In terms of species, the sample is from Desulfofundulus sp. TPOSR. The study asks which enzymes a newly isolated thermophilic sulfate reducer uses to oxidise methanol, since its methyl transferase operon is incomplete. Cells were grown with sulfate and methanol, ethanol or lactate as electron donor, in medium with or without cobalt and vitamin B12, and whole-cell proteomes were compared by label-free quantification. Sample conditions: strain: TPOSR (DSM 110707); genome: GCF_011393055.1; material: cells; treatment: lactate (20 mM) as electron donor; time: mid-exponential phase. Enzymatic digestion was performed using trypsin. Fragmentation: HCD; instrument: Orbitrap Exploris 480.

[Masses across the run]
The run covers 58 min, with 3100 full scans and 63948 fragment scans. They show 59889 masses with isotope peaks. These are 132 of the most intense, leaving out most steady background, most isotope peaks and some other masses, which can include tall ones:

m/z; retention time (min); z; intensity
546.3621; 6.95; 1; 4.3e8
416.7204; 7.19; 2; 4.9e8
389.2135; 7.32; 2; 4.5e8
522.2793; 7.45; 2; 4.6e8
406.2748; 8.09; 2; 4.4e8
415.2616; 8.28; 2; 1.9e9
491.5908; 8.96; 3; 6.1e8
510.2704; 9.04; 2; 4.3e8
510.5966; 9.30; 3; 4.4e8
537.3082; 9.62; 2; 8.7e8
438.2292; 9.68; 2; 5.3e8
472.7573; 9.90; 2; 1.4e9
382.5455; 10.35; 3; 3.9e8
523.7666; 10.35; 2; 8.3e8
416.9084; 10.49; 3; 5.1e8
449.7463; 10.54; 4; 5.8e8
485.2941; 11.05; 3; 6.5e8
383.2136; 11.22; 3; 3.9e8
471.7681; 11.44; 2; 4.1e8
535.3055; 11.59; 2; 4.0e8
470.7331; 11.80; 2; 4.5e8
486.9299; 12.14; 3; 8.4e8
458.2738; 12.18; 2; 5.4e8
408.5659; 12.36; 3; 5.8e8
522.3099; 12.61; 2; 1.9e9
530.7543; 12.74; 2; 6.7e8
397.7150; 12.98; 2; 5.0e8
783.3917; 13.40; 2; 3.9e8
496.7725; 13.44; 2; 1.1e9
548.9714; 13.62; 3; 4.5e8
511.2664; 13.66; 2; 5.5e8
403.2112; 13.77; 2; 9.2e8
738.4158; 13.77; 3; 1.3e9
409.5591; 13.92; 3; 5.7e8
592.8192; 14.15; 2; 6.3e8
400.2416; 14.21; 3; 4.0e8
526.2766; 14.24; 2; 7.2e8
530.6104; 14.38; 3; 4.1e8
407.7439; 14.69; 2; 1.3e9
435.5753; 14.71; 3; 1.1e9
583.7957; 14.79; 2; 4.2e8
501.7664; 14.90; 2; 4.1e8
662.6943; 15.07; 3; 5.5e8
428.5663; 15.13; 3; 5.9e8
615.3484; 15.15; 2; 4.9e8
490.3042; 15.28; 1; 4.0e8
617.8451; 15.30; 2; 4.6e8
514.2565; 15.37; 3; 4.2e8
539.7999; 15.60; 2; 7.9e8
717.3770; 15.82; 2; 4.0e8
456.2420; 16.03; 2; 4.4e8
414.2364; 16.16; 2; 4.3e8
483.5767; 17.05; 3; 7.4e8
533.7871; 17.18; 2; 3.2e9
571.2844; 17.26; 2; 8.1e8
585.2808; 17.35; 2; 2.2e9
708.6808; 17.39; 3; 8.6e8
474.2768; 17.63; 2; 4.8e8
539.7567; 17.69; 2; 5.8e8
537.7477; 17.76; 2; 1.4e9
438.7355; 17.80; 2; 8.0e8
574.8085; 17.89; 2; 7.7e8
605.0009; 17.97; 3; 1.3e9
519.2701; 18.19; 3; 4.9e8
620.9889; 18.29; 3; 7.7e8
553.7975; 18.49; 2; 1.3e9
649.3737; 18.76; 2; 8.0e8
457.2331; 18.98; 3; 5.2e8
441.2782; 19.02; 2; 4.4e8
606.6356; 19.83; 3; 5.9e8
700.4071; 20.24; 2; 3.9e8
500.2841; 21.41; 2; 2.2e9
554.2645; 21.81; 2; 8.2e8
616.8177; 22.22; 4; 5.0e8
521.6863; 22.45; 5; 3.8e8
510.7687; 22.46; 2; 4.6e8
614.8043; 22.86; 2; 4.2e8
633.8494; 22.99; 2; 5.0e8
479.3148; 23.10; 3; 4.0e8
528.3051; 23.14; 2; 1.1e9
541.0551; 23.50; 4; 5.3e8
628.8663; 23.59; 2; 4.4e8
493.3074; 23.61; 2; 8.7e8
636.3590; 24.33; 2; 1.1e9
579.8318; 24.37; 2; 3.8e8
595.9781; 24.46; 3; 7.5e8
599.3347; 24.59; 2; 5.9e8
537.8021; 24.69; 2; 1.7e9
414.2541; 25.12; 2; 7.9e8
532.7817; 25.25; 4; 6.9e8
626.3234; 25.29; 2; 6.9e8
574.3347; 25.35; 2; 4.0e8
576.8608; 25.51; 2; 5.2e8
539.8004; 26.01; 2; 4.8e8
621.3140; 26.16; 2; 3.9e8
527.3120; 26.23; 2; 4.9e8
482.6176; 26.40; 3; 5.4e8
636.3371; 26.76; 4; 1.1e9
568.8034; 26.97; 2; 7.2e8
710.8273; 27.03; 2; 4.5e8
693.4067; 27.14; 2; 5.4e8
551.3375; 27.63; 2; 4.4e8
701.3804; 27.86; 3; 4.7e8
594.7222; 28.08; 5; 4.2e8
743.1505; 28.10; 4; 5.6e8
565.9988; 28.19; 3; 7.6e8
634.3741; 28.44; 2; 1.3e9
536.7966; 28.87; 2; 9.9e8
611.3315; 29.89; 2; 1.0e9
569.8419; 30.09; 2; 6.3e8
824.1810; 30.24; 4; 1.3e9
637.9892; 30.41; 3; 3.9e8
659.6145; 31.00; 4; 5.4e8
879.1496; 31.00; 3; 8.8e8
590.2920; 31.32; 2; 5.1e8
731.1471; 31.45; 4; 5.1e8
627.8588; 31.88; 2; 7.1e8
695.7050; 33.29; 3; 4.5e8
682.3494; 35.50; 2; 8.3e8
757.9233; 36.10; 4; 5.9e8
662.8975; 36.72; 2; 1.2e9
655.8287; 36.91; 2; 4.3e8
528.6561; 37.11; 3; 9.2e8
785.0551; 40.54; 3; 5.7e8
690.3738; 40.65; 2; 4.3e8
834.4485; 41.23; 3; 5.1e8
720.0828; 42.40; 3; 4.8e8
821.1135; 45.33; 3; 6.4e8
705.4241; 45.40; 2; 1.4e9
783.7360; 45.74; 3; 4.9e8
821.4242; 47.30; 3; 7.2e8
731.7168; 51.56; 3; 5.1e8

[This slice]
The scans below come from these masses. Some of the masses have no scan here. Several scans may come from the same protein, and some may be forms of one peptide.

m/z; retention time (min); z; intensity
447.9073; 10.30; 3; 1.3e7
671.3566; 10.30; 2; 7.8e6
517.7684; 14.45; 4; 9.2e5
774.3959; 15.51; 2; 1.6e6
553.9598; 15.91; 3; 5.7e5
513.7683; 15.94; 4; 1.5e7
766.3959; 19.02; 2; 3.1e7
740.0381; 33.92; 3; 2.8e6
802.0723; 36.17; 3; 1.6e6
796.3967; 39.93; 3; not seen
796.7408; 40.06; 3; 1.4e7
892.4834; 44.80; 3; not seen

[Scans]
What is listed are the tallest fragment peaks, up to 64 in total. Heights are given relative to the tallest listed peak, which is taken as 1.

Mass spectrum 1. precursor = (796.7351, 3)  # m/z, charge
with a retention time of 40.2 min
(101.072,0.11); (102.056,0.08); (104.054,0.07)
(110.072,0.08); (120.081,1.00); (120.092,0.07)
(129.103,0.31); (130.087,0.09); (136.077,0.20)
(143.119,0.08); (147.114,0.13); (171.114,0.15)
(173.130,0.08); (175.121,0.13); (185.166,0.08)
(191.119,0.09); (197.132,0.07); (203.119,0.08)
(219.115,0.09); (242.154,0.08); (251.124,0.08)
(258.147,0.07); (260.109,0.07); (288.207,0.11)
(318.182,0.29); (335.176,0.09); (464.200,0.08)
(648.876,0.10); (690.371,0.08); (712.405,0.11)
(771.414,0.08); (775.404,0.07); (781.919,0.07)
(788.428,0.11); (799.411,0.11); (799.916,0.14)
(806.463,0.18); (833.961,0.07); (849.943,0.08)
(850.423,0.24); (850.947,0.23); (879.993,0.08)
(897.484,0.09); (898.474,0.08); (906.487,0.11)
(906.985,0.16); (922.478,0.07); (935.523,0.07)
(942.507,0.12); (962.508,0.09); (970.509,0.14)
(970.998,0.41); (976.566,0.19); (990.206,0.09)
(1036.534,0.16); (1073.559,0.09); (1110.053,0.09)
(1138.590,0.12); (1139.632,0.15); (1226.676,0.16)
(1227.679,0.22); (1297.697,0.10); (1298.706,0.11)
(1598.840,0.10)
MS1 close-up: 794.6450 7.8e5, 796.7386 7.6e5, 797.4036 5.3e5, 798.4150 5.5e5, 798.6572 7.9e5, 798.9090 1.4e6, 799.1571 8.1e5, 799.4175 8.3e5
Matched peaks: 102.056 -> E immonium | 104.054 -> M immonium | 120.081 -> F immonium | 129.103 -> y1-H2O | 130.087 -> y1-NH3 | 136.077 -> Y immonium | 143.119 -> a2 | 147.114 -> y1 | 171.114 -> b2 | 242.154 -> int(GAL) | 260.109 -> int(MGA) | 318.182 -> b3 | 335.176 -> y3 | 690.371 -> b7 | 788.428 -> y7-H2O | 799.411 -> y15 2+ | 799.916 -> y15 2+ isotope | 806.463 -> y7 | 849.943 -> y16 2+ | 897.484 -> y17-H2O 2+ | 906.487 -> y17 2+ | 906.985 -> y17 2+ isotope | 970.509 -> y19 2+ | 976.566 -> y9 | 1139.632 -> y10 | 1226.676 -> y11 | 1227.679 -> y11 isotope | 1297.697 -> y12 | 1298.706 -> y12 isotope
First choice: IGFMGALTGNEASYGIETLKGMK
Assignment confidence: 0.90

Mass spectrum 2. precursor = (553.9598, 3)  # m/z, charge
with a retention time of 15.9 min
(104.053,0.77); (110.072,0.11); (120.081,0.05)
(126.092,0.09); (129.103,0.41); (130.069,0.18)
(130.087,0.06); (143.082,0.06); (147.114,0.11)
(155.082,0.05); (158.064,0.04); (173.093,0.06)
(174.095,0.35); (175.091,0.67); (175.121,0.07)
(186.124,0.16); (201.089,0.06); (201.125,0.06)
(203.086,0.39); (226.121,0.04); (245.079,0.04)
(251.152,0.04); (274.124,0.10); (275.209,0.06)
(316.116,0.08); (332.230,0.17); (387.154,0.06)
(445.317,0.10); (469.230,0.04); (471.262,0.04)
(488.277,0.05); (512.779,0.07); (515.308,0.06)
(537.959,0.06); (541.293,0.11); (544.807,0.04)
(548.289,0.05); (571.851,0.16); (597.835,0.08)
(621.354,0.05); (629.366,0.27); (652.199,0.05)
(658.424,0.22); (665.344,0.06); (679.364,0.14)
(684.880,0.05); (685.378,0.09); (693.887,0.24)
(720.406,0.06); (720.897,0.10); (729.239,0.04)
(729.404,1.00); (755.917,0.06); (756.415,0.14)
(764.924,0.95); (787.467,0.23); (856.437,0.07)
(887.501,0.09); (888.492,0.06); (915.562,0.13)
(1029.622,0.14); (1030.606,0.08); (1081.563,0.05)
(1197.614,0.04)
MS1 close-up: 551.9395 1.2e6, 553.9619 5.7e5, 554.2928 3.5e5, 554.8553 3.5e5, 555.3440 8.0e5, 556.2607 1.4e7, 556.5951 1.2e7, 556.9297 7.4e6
Matched peaks: 104.053 -> M immonium | 129.103 -> y1-H2O | 130.087 -> y1-NH3 | 143.082 -> int(AA) | 147.114 -> y1 | 173.093 -> int(AE-CO) | 175.091 -> a2 | 186.124 -> int(GK) | 201.089 -> int(AE) | 203.086 -> b2 | 245.079 -> int(ED) | 274.124 -> b3 | 275.209 -> y2 | 316.116 -> int(AED) | 332.230 -> y3 | 387.154 -> int(AAED) | 445.317 -> y4 | 471.262 -> int(DLNK) | 515.308 -> y10 2+ | 548.289 -> prec-NH3 3+ | 571.851 -> y11 2+ | 629.366 -> y12 2+ | 658.424 -> y7 | 684.880 -> y13-H2O 2+ | 685.378 -> y13-NH3 2+ | 693.887 -> y13 2+ | 720.406 -> y14-H2O 2+ | 720.897 -> y14-NH3 2+ | 729.404 -> y14 2+ | 755.917 -> y15-H2O 2+ | 756.415 -> y15-NH3 2+ | 764.924 -> y15 2+ | 787.467 -> y8 | 915.562 -> y9
First choice: MAAEDLNKEGGVLGKK
Assignment confidence: 0.90

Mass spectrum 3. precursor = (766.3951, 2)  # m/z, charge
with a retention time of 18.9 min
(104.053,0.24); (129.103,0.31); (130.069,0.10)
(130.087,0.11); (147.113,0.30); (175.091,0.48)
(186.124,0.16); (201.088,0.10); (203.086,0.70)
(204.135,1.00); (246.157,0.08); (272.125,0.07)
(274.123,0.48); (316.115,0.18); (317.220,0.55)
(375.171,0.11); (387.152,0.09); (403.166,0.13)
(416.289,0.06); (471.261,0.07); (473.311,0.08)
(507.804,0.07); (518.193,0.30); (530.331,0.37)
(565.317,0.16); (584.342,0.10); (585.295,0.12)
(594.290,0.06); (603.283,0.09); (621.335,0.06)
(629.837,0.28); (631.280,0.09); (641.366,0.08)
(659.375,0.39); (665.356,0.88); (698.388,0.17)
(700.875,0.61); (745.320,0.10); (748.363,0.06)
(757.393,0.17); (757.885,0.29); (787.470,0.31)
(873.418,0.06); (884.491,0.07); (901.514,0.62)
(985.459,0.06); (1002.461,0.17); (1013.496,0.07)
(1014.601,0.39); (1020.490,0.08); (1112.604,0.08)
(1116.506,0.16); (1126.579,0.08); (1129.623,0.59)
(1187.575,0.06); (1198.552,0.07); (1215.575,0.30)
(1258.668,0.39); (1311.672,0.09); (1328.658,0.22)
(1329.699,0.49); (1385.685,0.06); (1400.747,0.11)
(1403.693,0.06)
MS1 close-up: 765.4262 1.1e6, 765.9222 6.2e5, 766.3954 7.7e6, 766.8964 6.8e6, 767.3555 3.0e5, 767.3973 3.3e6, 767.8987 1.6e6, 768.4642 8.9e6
Relative to scan 2, the neutral mass is about 128.08 Da lighter. Shared peaks include scan 2's b2, b3 and y1. Moved by the same mass, divided by the ion's charge: scan 2's y7 to 530.331 (y6 here), y8 to 659.375 (y7 here), y9 to 787.470 (y8 here), y11 2+ to 507.804 (y10 2+ here), y12 2+ to 565.317 (y11 2+ here).
Matched peaks: 104.053 -> M immonium | 129.103 -> y1-H2O | 130.087 -> y1-NH3 | 147.113 -> y1 | 175.091 -> a2 | 186.124 -> y2-H2O | 201.088 -> int(AE) | 203.086 -> b2 | 204.135 -> y2 | 272.125 -> int(AAE) | 274.123 -> b3 | 316.115 -> int(AED) | 317.220 -> y3 | 375.171 -> a4 | 387.152 -> int(AAED) | 403.166 -> b4 | 416.289 -> y4 | 471.261 -> int(DLNK) | 473.311 -> y5 | 507.804 -> y10 2+ | 518.193 -> b5 | 530.331 -> y6 | 565.317 -> y11 2+ | 603.283 -> a6 | 629.837 -> y12 2+ | 631.280 -> b6 | 641.366 -> y7-H2O | 659.375 -> y7 | 665.356 -> y13 2+ | 700.875 -> y14 2+ | 745.320 -> b7 | 757.393 -> prec-H2O 2+ | 757.885 -> prec-NH3 2+ | 787.470 -> y8 | 873.418 -> b8 | 884.491 -> y9-NH3 | 901.514 -> y9 | 1002.461 -> b9 | 1014.601 -> y10 | 1112.604 -> y11-NH3 | 1116.506 -> b11 | 1129.623 -> y11 | 1187.575 -> a12 | 1198.552 -> b12-NH3 | 1215.575 -> b12 | 1258.668 -> y12 | 1328.658 -> b13 | 1329.699 -> y13 | 1385.685 -> b14 | 1400.747 -> y14
First choice: MAAEDLNKEGGVLGK
Assignment confidence: 0.99

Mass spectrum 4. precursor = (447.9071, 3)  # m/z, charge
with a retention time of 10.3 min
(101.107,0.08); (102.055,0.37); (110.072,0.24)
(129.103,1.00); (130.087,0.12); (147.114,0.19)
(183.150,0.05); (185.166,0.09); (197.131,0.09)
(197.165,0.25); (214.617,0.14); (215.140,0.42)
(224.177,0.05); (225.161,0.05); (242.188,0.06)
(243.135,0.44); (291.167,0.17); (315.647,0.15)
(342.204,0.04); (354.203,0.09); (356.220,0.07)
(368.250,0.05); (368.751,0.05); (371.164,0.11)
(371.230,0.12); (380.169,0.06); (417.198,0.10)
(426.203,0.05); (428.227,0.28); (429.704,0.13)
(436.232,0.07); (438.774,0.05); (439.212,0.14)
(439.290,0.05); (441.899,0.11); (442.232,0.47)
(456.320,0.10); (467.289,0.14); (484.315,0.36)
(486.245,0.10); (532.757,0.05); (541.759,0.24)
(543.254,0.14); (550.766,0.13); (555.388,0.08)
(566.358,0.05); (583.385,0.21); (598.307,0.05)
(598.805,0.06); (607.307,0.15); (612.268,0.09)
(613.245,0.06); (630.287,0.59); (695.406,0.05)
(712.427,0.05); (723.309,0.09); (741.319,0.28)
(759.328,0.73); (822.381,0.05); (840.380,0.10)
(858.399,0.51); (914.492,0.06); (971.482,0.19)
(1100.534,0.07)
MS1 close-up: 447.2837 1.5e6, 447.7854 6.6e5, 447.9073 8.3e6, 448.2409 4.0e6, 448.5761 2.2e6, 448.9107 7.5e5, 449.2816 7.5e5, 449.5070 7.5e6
Matched peaks: 101.107 -> a1 | 102.055 -> E immonium | 110.072 -> H immonium | 129.103 -> y1-H2O | 130.087 -> y1-NH3 | 147.114 -> y1 | 214.617 -> y4 2+ | 215.140 -> int(IE-CO) | 224.177 -> b2-H2O | 225.161 -> b2-NH3 | 242.188 -> b2 | 243.135 -> int(IE) | 291.167 -> y3 | 315.647 -> y6 2+ | 342.204 -> int(EIV) | 354.203 -> b3-NH3 | 356.220 -> int(IEI) | 371.164 -> y7-H2O 2+ | 371.230 -> b3 | 380.169 -> y7 2+ | 428.227 -> y4 | 429.704 -> y8 2+ | 441.899 -> prec-H2O 3+ | 442.232 -> prec-NH3 3+ | 456.320 -> a4 | 467.289 -> b4-NH3 | 484.315 -> b4 | 486.245 -> y9 2+ | 541.759 -> y10-H2O 2+ | 543.254 -> y5 | 550.766 -> y10 2+ | 555.388 -> a5 | 566.358 -> b5-NH3 | 583.385 -> b5 | 598.307 -> b11 2+ | 598.805 -> b11 2+ isotope | 607.307 -> y11 2+ | 630.287 -> y6 | 695.406 -> b6-NH3 | 712.427 -> b6 | 741.319 -> y7-H2O | 759.328 -> y7 | 858.399 -> y8 | 914.492 -> b8 | 971.482 -> y9 | 1100.534 -> y10
First choice: KIEIVESDHGSK
Assignment confidence: 0.99

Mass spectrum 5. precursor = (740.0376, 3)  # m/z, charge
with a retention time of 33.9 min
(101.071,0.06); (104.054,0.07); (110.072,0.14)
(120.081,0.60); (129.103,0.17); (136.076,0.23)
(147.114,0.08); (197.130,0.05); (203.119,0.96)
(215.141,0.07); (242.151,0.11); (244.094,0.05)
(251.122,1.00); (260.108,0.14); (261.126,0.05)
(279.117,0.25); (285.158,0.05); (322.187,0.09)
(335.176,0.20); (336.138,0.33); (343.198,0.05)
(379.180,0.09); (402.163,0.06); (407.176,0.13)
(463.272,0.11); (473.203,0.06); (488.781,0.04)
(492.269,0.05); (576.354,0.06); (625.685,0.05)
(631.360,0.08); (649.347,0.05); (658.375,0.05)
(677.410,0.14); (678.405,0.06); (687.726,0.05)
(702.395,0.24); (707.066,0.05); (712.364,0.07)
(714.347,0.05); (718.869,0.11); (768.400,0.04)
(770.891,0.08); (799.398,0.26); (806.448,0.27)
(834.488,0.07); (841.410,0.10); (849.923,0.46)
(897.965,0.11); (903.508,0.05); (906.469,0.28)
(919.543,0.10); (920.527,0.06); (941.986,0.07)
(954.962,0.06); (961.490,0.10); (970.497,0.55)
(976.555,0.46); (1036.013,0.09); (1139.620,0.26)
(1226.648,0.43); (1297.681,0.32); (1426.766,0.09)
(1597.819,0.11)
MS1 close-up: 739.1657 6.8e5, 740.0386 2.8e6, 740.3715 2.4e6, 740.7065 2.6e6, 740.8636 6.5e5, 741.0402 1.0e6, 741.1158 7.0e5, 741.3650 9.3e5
Relative to scan 1, this peptide measures about 170.09 Da lighter. Recurring here: scan 1's y7, y9, y10, y11, y12, y15 2+, y17 2+ and y19 2+.
Matched peaks: 104.054 -> M immonium | 120.081 -> F immonium | 129.103 -> y1-H2O | 136.076 -> Y immonium | 147.114 -> y1 | 197.130 -> int(LT-H2O) | 215.141 -> int(LT) | 242.151 -> int(GAL) | 244.094 -> int(NE) | 251.122 -> a2 | 260.108 -> int(MGA) | 261.126 -> y2-NH3 | 279.117 -> b2 | 335.176 -> y3 | 336.138 -> b3 | 343.198 -> int(GALT) | 379.180 -> a4 | 402.163 -> int(TGNE) | 407.176 -> b4 | 463.272 -> y4 | 488.781 -> y9 2+ | 576.354 -> y5 | 649.347 -> y12 2+ | 677.410 -> y6 | 770.891 -> y14 2+ | 799.398 -> y15 2+ | 806.448 -> y7 | 841.410 -> y16-NH3 2+ | 849.923 -> y16 2+ | 897.965 -> y17-NH3 2+ | 906.469 -> y17 2+ | 919.543 -> y8 | 941.986 -> y18 2+ | 961.490 -> y19-H2O 2+ | 970.497 -> y19 2+ | 976.555 -> y9 | 1036.013 -> y20 2+ | 1139.620 -> y10 | 1226.648 -> y11 | 1297.681 -> y12
First choice: FMGALTGNEASYGIETLKGMK
Assignment confidence: 0.99

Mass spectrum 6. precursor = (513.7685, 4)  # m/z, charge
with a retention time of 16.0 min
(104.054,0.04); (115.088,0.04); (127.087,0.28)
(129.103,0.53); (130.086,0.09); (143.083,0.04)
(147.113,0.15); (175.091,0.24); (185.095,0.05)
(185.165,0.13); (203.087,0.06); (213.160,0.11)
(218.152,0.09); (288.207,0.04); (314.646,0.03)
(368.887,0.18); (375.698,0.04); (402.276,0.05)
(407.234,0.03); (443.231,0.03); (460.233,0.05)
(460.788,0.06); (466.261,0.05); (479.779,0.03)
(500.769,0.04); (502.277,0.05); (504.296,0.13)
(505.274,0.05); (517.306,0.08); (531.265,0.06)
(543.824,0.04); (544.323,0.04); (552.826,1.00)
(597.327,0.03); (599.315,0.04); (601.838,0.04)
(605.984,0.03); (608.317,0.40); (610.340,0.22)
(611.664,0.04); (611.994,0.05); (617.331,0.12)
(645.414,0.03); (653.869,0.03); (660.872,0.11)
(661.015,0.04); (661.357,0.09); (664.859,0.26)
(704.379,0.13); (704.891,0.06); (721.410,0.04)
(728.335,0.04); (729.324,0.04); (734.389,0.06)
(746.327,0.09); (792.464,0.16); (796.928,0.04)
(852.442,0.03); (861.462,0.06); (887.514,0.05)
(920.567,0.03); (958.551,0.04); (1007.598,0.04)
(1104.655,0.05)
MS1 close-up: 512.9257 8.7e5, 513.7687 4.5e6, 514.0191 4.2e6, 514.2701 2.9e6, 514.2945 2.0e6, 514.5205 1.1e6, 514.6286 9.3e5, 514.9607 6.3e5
Matched peaks: 104.054 -> M immonium | 129.103 -> y1-H2O | 130.086 -> y1-NH3 | 147.113 -> y1 | 175.091 -> a2 | 185.095 -> int(PS) | 203.087 -> b2 | 218.152 -> y2 | 314.646 -> b6-NH3 2+ | 368.887 -> y10 3+ | 402.276 -> y4 | 407.234 -> y11 3+ | 443.231 -> int(KEAN) | 460.233 -> b4 | 460.788 -> y8 2+ | 504.296 -> y9 2+ | 517.306 -> y5 | 531.265 -> b5 | 543.824 -> y10-H2O 2+ | 544.323 -> y10-NH3 2+ | 552.826 -> y10 2+ | 601.838 -> y11-NH3 2+ | 610.340 -> y11 2+ | 617.331 -> y17 3+ | 660.872 -> y12 2+ | 661.015 -> y18 3+ | 704.379 -> y13 2+ | 792.464 -> y7 | 796.928 -> y15 2+ | 852.442 -> y16-H2O 2+ | 861.462 -> y16 2+ | 920.567 -> y8 | 1007.598 -> y9 | 1104.655 -> y10
First choice: AMKEANSTDPSKFKDALAK
Assignment confidence: 0.99

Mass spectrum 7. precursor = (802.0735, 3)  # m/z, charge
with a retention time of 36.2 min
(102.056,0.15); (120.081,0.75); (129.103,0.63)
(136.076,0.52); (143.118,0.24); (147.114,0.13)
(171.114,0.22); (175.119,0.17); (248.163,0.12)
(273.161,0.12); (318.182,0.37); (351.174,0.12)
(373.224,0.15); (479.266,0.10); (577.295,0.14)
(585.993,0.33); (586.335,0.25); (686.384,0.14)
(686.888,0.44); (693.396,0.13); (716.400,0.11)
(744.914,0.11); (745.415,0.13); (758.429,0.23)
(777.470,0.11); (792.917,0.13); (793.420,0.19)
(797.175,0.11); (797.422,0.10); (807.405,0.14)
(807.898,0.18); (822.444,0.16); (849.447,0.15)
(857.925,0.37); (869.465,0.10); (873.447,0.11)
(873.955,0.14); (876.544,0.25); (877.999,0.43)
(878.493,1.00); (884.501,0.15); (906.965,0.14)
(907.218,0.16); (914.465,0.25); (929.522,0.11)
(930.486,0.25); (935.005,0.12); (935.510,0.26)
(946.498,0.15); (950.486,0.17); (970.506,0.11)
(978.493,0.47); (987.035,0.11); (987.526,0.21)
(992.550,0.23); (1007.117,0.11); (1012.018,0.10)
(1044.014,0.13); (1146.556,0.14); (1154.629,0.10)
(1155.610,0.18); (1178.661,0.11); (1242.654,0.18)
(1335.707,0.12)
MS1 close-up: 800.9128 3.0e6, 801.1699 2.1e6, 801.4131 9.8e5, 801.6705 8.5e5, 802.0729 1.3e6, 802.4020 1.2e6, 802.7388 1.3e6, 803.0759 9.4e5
Relative to scan 1, this peptide measures about 16.02 Da heavier. Shared peaks include that scan's b2, b3 and y1. Shifted by that mass, divided by the ion's charge: scan 1's y15 2+ to 807.405.
Matched peaks: 102.056 -> E immonium | 120.081 -> F immonium | 129.103 -> y1-H2O | 136.076 -> Y immonium | 143.118 -> a2 | 147.114 -> y1 | 171.114 -> b2 | 318.182 -> b3 | 351.174 -> y3 | 479.266 -> y4 | 693.396 -> y6 | 807.405 -> y15 2+ | 822.444 -> y7 | 857.925 -> y16 2+ | 914.465 -> y17 2+ | 946.498 -> y19-CH4SO 2+ | 978.493 -> y19 2+ | 992.550 -> y9 | 1012.018 -> y20-CH4SO 2+ | 1044.014 -> y20 2+ | 1155.610 -> y10 | 1242.654 -> y11
First choice: IGFMGALTGNEASYGIETLKGM(+15.99)K
Assignment confidence: 0.99

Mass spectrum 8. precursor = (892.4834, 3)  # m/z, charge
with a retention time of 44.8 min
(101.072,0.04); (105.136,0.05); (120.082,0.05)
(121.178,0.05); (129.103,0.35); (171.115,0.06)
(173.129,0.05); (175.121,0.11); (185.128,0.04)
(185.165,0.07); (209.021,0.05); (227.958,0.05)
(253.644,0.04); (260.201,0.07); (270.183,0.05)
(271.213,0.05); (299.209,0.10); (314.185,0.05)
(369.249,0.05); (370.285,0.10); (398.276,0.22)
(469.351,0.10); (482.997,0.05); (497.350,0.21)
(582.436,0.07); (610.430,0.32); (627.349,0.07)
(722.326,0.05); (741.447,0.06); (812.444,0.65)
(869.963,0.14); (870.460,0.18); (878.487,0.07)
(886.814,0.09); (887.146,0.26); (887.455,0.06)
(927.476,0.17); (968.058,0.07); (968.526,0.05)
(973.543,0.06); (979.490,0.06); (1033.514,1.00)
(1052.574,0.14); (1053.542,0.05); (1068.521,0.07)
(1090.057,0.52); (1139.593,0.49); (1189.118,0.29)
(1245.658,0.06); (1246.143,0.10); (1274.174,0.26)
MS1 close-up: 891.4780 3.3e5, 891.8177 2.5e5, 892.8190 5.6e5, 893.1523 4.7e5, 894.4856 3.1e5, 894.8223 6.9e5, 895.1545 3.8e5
Matched peaks: 120.082 -> F immonium | 129.103 -> y1-H2O | 270.183 -> int(VAV) | 271.213 -> a3 | 299.209 -> b3 | 369.249 -> int(VAVV) | 370.285 -> a4 | 398.276 -> b4 | 469.351 -> a5 | 497.350 -> b5 | 886.814 -> prec-NH3 3+ | 887.146 -> prec-NH3 3+ isotope | 1090.057 -> y21 2+ | 1139.593 -> y22 2+ | 1189.118 -> y23 2+ | 1274.174 -> y25 2+
First choice: KVAVVTSTNNDYSVGLTGIFKGALAK plus a sodium ion in place of a proton (+21.982 Da), site not determined
Assignment confidence: 0.40
Close rivals: something unlisted (0.60)

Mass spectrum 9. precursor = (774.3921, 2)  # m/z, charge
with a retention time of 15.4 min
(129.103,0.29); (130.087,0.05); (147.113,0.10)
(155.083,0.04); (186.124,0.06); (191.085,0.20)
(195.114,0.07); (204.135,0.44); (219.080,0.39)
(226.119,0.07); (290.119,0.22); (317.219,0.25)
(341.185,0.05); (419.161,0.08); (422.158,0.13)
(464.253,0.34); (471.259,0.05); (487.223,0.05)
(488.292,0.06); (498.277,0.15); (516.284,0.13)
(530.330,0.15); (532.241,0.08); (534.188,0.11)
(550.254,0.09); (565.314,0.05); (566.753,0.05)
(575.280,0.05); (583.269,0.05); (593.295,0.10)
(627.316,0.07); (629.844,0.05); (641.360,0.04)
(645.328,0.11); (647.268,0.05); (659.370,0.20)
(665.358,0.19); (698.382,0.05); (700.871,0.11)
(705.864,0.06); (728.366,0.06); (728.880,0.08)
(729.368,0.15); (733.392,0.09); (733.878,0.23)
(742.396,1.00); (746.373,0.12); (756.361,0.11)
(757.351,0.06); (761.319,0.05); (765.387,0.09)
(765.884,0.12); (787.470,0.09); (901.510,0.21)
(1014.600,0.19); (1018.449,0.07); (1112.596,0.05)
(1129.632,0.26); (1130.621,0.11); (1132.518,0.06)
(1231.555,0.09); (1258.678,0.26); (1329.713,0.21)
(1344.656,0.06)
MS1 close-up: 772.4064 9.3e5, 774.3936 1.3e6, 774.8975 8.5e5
Compared with scan 3, the neutral mass is about 15.99 Da heavier. The peaks in common include that scan's y10, y11, y11 2+, y12, y12 2+, y13, y13 2+ and y14 2+. Shifted by that mass: that scan's b2 to 219.080, b3 to 290.119, b4 to 419.161, b5 to 534.188, b6 to 647.268.
Matched peaks: 129.103 -> y1-H2O | 130.087 -> y1-NH3 | 147.113 -> y1 | 155.083 -> b2-CH4SO | 186.124 -> y2-H2O | 191.085 -> a2 | 204.135 -> y2 | 219.080 -> b2 | 226.119 -> b3-CH4SO | 290.119 -> b3 | 317.219 -> y3 | 419.161 -> b4 | 471.259 -> int(DLNK) | 530.330 -> y6 | 534.188 -> b5 | 565.314 -> y11 2+ | 566.753 -> b11 2+ | 629.844 -> y12 2+ | 641.360 -> y7-H2O | 647.268 -> b6 | 659.370 -> y7 | 665.358 -> y13 2+ | 700.871 -> y14 2+ | 742.396 -> prec-CH4SO 2+ | 761.319 -> b7 | 765.387 -> prec-H2O 2+ | 765.884 -> prec-NH3 2+ | 787.470 -> y8 | 901.510 -> y9 | 1014.600 -> y10 | 1018.449 -> b9 | 1112.596 -> y11-NH3 | 1129.632 -> y11 | 1231.555 -> b12 | 1258.678 -> y12 | 1329.713 -> y13 | 1344.656 -> b13
First choice: M(+15.99)AAEDLNKEGGVLGK
Assignment confidence: 0.99

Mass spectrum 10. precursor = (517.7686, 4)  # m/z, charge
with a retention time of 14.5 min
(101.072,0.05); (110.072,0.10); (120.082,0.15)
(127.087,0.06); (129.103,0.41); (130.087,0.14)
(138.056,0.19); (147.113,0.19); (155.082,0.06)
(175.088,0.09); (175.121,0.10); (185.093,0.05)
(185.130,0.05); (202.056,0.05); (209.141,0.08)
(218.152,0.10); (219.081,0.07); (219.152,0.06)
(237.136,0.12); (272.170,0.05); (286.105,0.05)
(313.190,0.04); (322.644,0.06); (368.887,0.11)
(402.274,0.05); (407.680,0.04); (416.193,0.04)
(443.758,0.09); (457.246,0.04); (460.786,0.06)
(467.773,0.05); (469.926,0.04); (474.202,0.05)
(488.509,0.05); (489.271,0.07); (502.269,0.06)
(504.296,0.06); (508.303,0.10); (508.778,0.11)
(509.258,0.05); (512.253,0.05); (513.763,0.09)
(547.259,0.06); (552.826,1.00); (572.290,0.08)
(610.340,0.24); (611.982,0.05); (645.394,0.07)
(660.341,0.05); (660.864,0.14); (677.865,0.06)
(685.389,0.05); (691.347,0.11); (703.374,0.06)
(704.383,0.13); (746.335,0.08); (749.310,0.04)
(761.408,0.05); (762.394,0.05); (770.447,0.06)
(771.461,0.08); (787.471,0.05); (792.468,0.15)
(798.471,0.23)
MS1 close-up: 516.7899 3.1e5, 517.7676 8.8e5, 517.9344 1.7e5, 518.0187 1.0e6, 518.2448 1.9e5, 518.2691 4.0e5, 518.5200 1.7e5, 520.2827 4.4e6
Relative to scan 6, this peptide measures about 16.00 Da heavier. The peaks in common include that scan's y7, y8 2+, y9 2+, y10 2+, y10 3+, y11 2+, y12 2+ and y13 2+. Moved by the same mass: that scan's b2 to 219.081, b5 to 547.259.
Matched peaks: 120.082 -> F immonium | 129.103 -> y1-H2O | 130.087 -> y1-NH3 | 147.113 -> y1 | 155.082 -> b2-CH4SO | 185.093 -> int(PS) | 185.130 -> int(AL) | 218.152 -> y2 | 219.081 -> b2 | 313.190 -> int(PSK) | 322.644 -> b6-NH3 2+ | 368.887 -> y10 3+ | 402.274 -> y4 | 416.193 -> b8-H2O 2+ | 460.786 -> y8 2+ | 469.926 -> y13 3+ | 474.202 -> b9-NH3 2+ | 504.296 -> y9 2+ | 547.259 -> b5 | 552.826 -> y10 2+ | 610.340 -> y11 2+ | 645.394 -> y6 | 660.864 -> y12 2+ | 704.383 -> y13 2+ | 761.408 -> y14 2+ | 792.468 -> y7
First choice: AM(+15.99)KEANSTDPSKFKDALAK
Assignment confidence: 0.99

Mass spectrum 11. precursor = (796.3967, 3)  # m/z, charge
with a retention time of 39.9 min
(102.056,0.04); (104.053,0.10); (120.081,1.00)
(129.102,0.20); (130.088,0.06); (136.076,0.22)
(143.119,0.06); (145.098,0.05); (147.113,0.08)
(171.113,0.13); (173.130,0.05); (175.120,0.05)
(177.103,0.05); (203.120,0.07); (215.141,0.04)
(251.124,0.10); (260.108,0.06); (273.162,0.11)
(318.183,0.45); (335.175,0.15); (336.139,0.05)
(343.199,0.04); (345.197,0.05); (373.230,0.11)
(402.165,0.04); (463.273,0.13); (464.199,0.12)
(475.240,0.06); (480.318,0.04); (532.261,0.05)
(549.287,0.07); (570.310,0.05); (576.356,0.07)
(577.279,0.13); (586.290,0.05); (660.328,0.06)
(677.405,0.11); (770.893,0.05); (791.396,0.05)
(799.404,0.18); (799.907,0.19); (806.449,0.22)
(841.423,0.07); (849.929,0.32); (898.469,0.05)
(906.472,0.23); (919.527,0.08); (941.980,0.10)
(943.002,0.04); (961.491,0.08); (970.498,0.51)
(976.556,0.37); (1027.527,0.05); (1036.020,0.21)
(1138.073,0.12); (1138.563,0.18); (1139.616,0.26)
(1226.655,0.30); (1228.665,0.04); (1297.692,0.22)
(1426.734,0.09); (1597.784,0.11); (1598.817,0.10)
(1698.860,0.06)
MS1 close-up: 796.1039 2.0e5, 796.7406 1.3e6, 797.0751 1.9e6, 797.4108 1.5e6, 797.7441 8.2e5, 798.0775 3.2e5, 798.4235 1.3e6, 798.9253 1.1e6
Matched peaks: no assignments
First choice: unassigned

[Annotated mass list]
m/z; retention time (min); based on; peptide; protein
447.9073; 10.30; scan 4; KIEIVESDHGSK; Branched-chain amino acid transport system substrate-binding protein (A0A1M6ADM6)
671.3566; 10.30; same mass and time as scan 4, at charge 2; KIEIVESDHGSK; Branched-chain amino acid transport system substrate-binding protein (A0A1M6ADM6)
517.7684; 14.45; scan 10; AM(+15.99)KEANSTDPSKFKDALAK; a variant or close relative of Branched-chain amino acid transport system substrate-binding protein (A0A1M6ADM6)
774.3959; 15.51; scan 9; M(+15.99)AAEDLNKEGGVLGK; Branched-chain amino acid transport system substrate-binding protein (A0A1M6ADM6)
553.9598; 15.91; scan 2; MAAEDLNKEGGVLGKK; Branched-chain amino acid transport system substrate-binding protein (A0A1M6ADM6)
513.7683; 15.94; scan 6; AMKEANSTDPSKFKDALAK; a variant or close relative of Branched-chain amino acid transport system substrate-binding protein (A0A1M6ADM6)
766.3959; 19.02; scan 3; MAAEDLNKEGGVLGK; Branched-chain amino acid transport system substrate-binding protein (A0A1M6ADM6)
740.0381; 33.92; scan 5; FMGALTGNEASYGIETLKGMK; Branched-chain amino acid transport system substrate-binding protein (A0A1M6ADM6)
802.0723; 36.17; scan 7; IGFMGALTGNEASYGIETLKGM(+15.99)K; Branched-chain amino acid transport system substrate-binding protein (A0A1M6ADM6)
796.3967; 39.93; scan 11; unlabelled; -
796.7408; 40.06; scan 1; IGFMGALTGNEASYGIETLKGMK; Branched-chain amino acid transport system substrate-binding protein (A0A1M6ADM6)
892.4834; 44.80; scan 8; KVAVVTSTNNDYSVGLTGIFKGALAK and a sodium ion in place of a proton (+21.982 Da), position not fixed by the fragments (only a guess); a variant or close relative of Branched-chain amino acid transport system substrate-binding protein (A0A1M6ADM6), if the peptide is right

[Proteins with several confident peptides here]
- Scans 1, 2, 3, 4, 5, 6, 7, 9 and 10: 6 peptides of Branched-chain amino acid transport system substrate-binding protein (SAMN02745219_00112, A0A1M6ADM6, Desulfofundulus thermosubterraneus) or of its close relatives. Scan 8 may belong here too.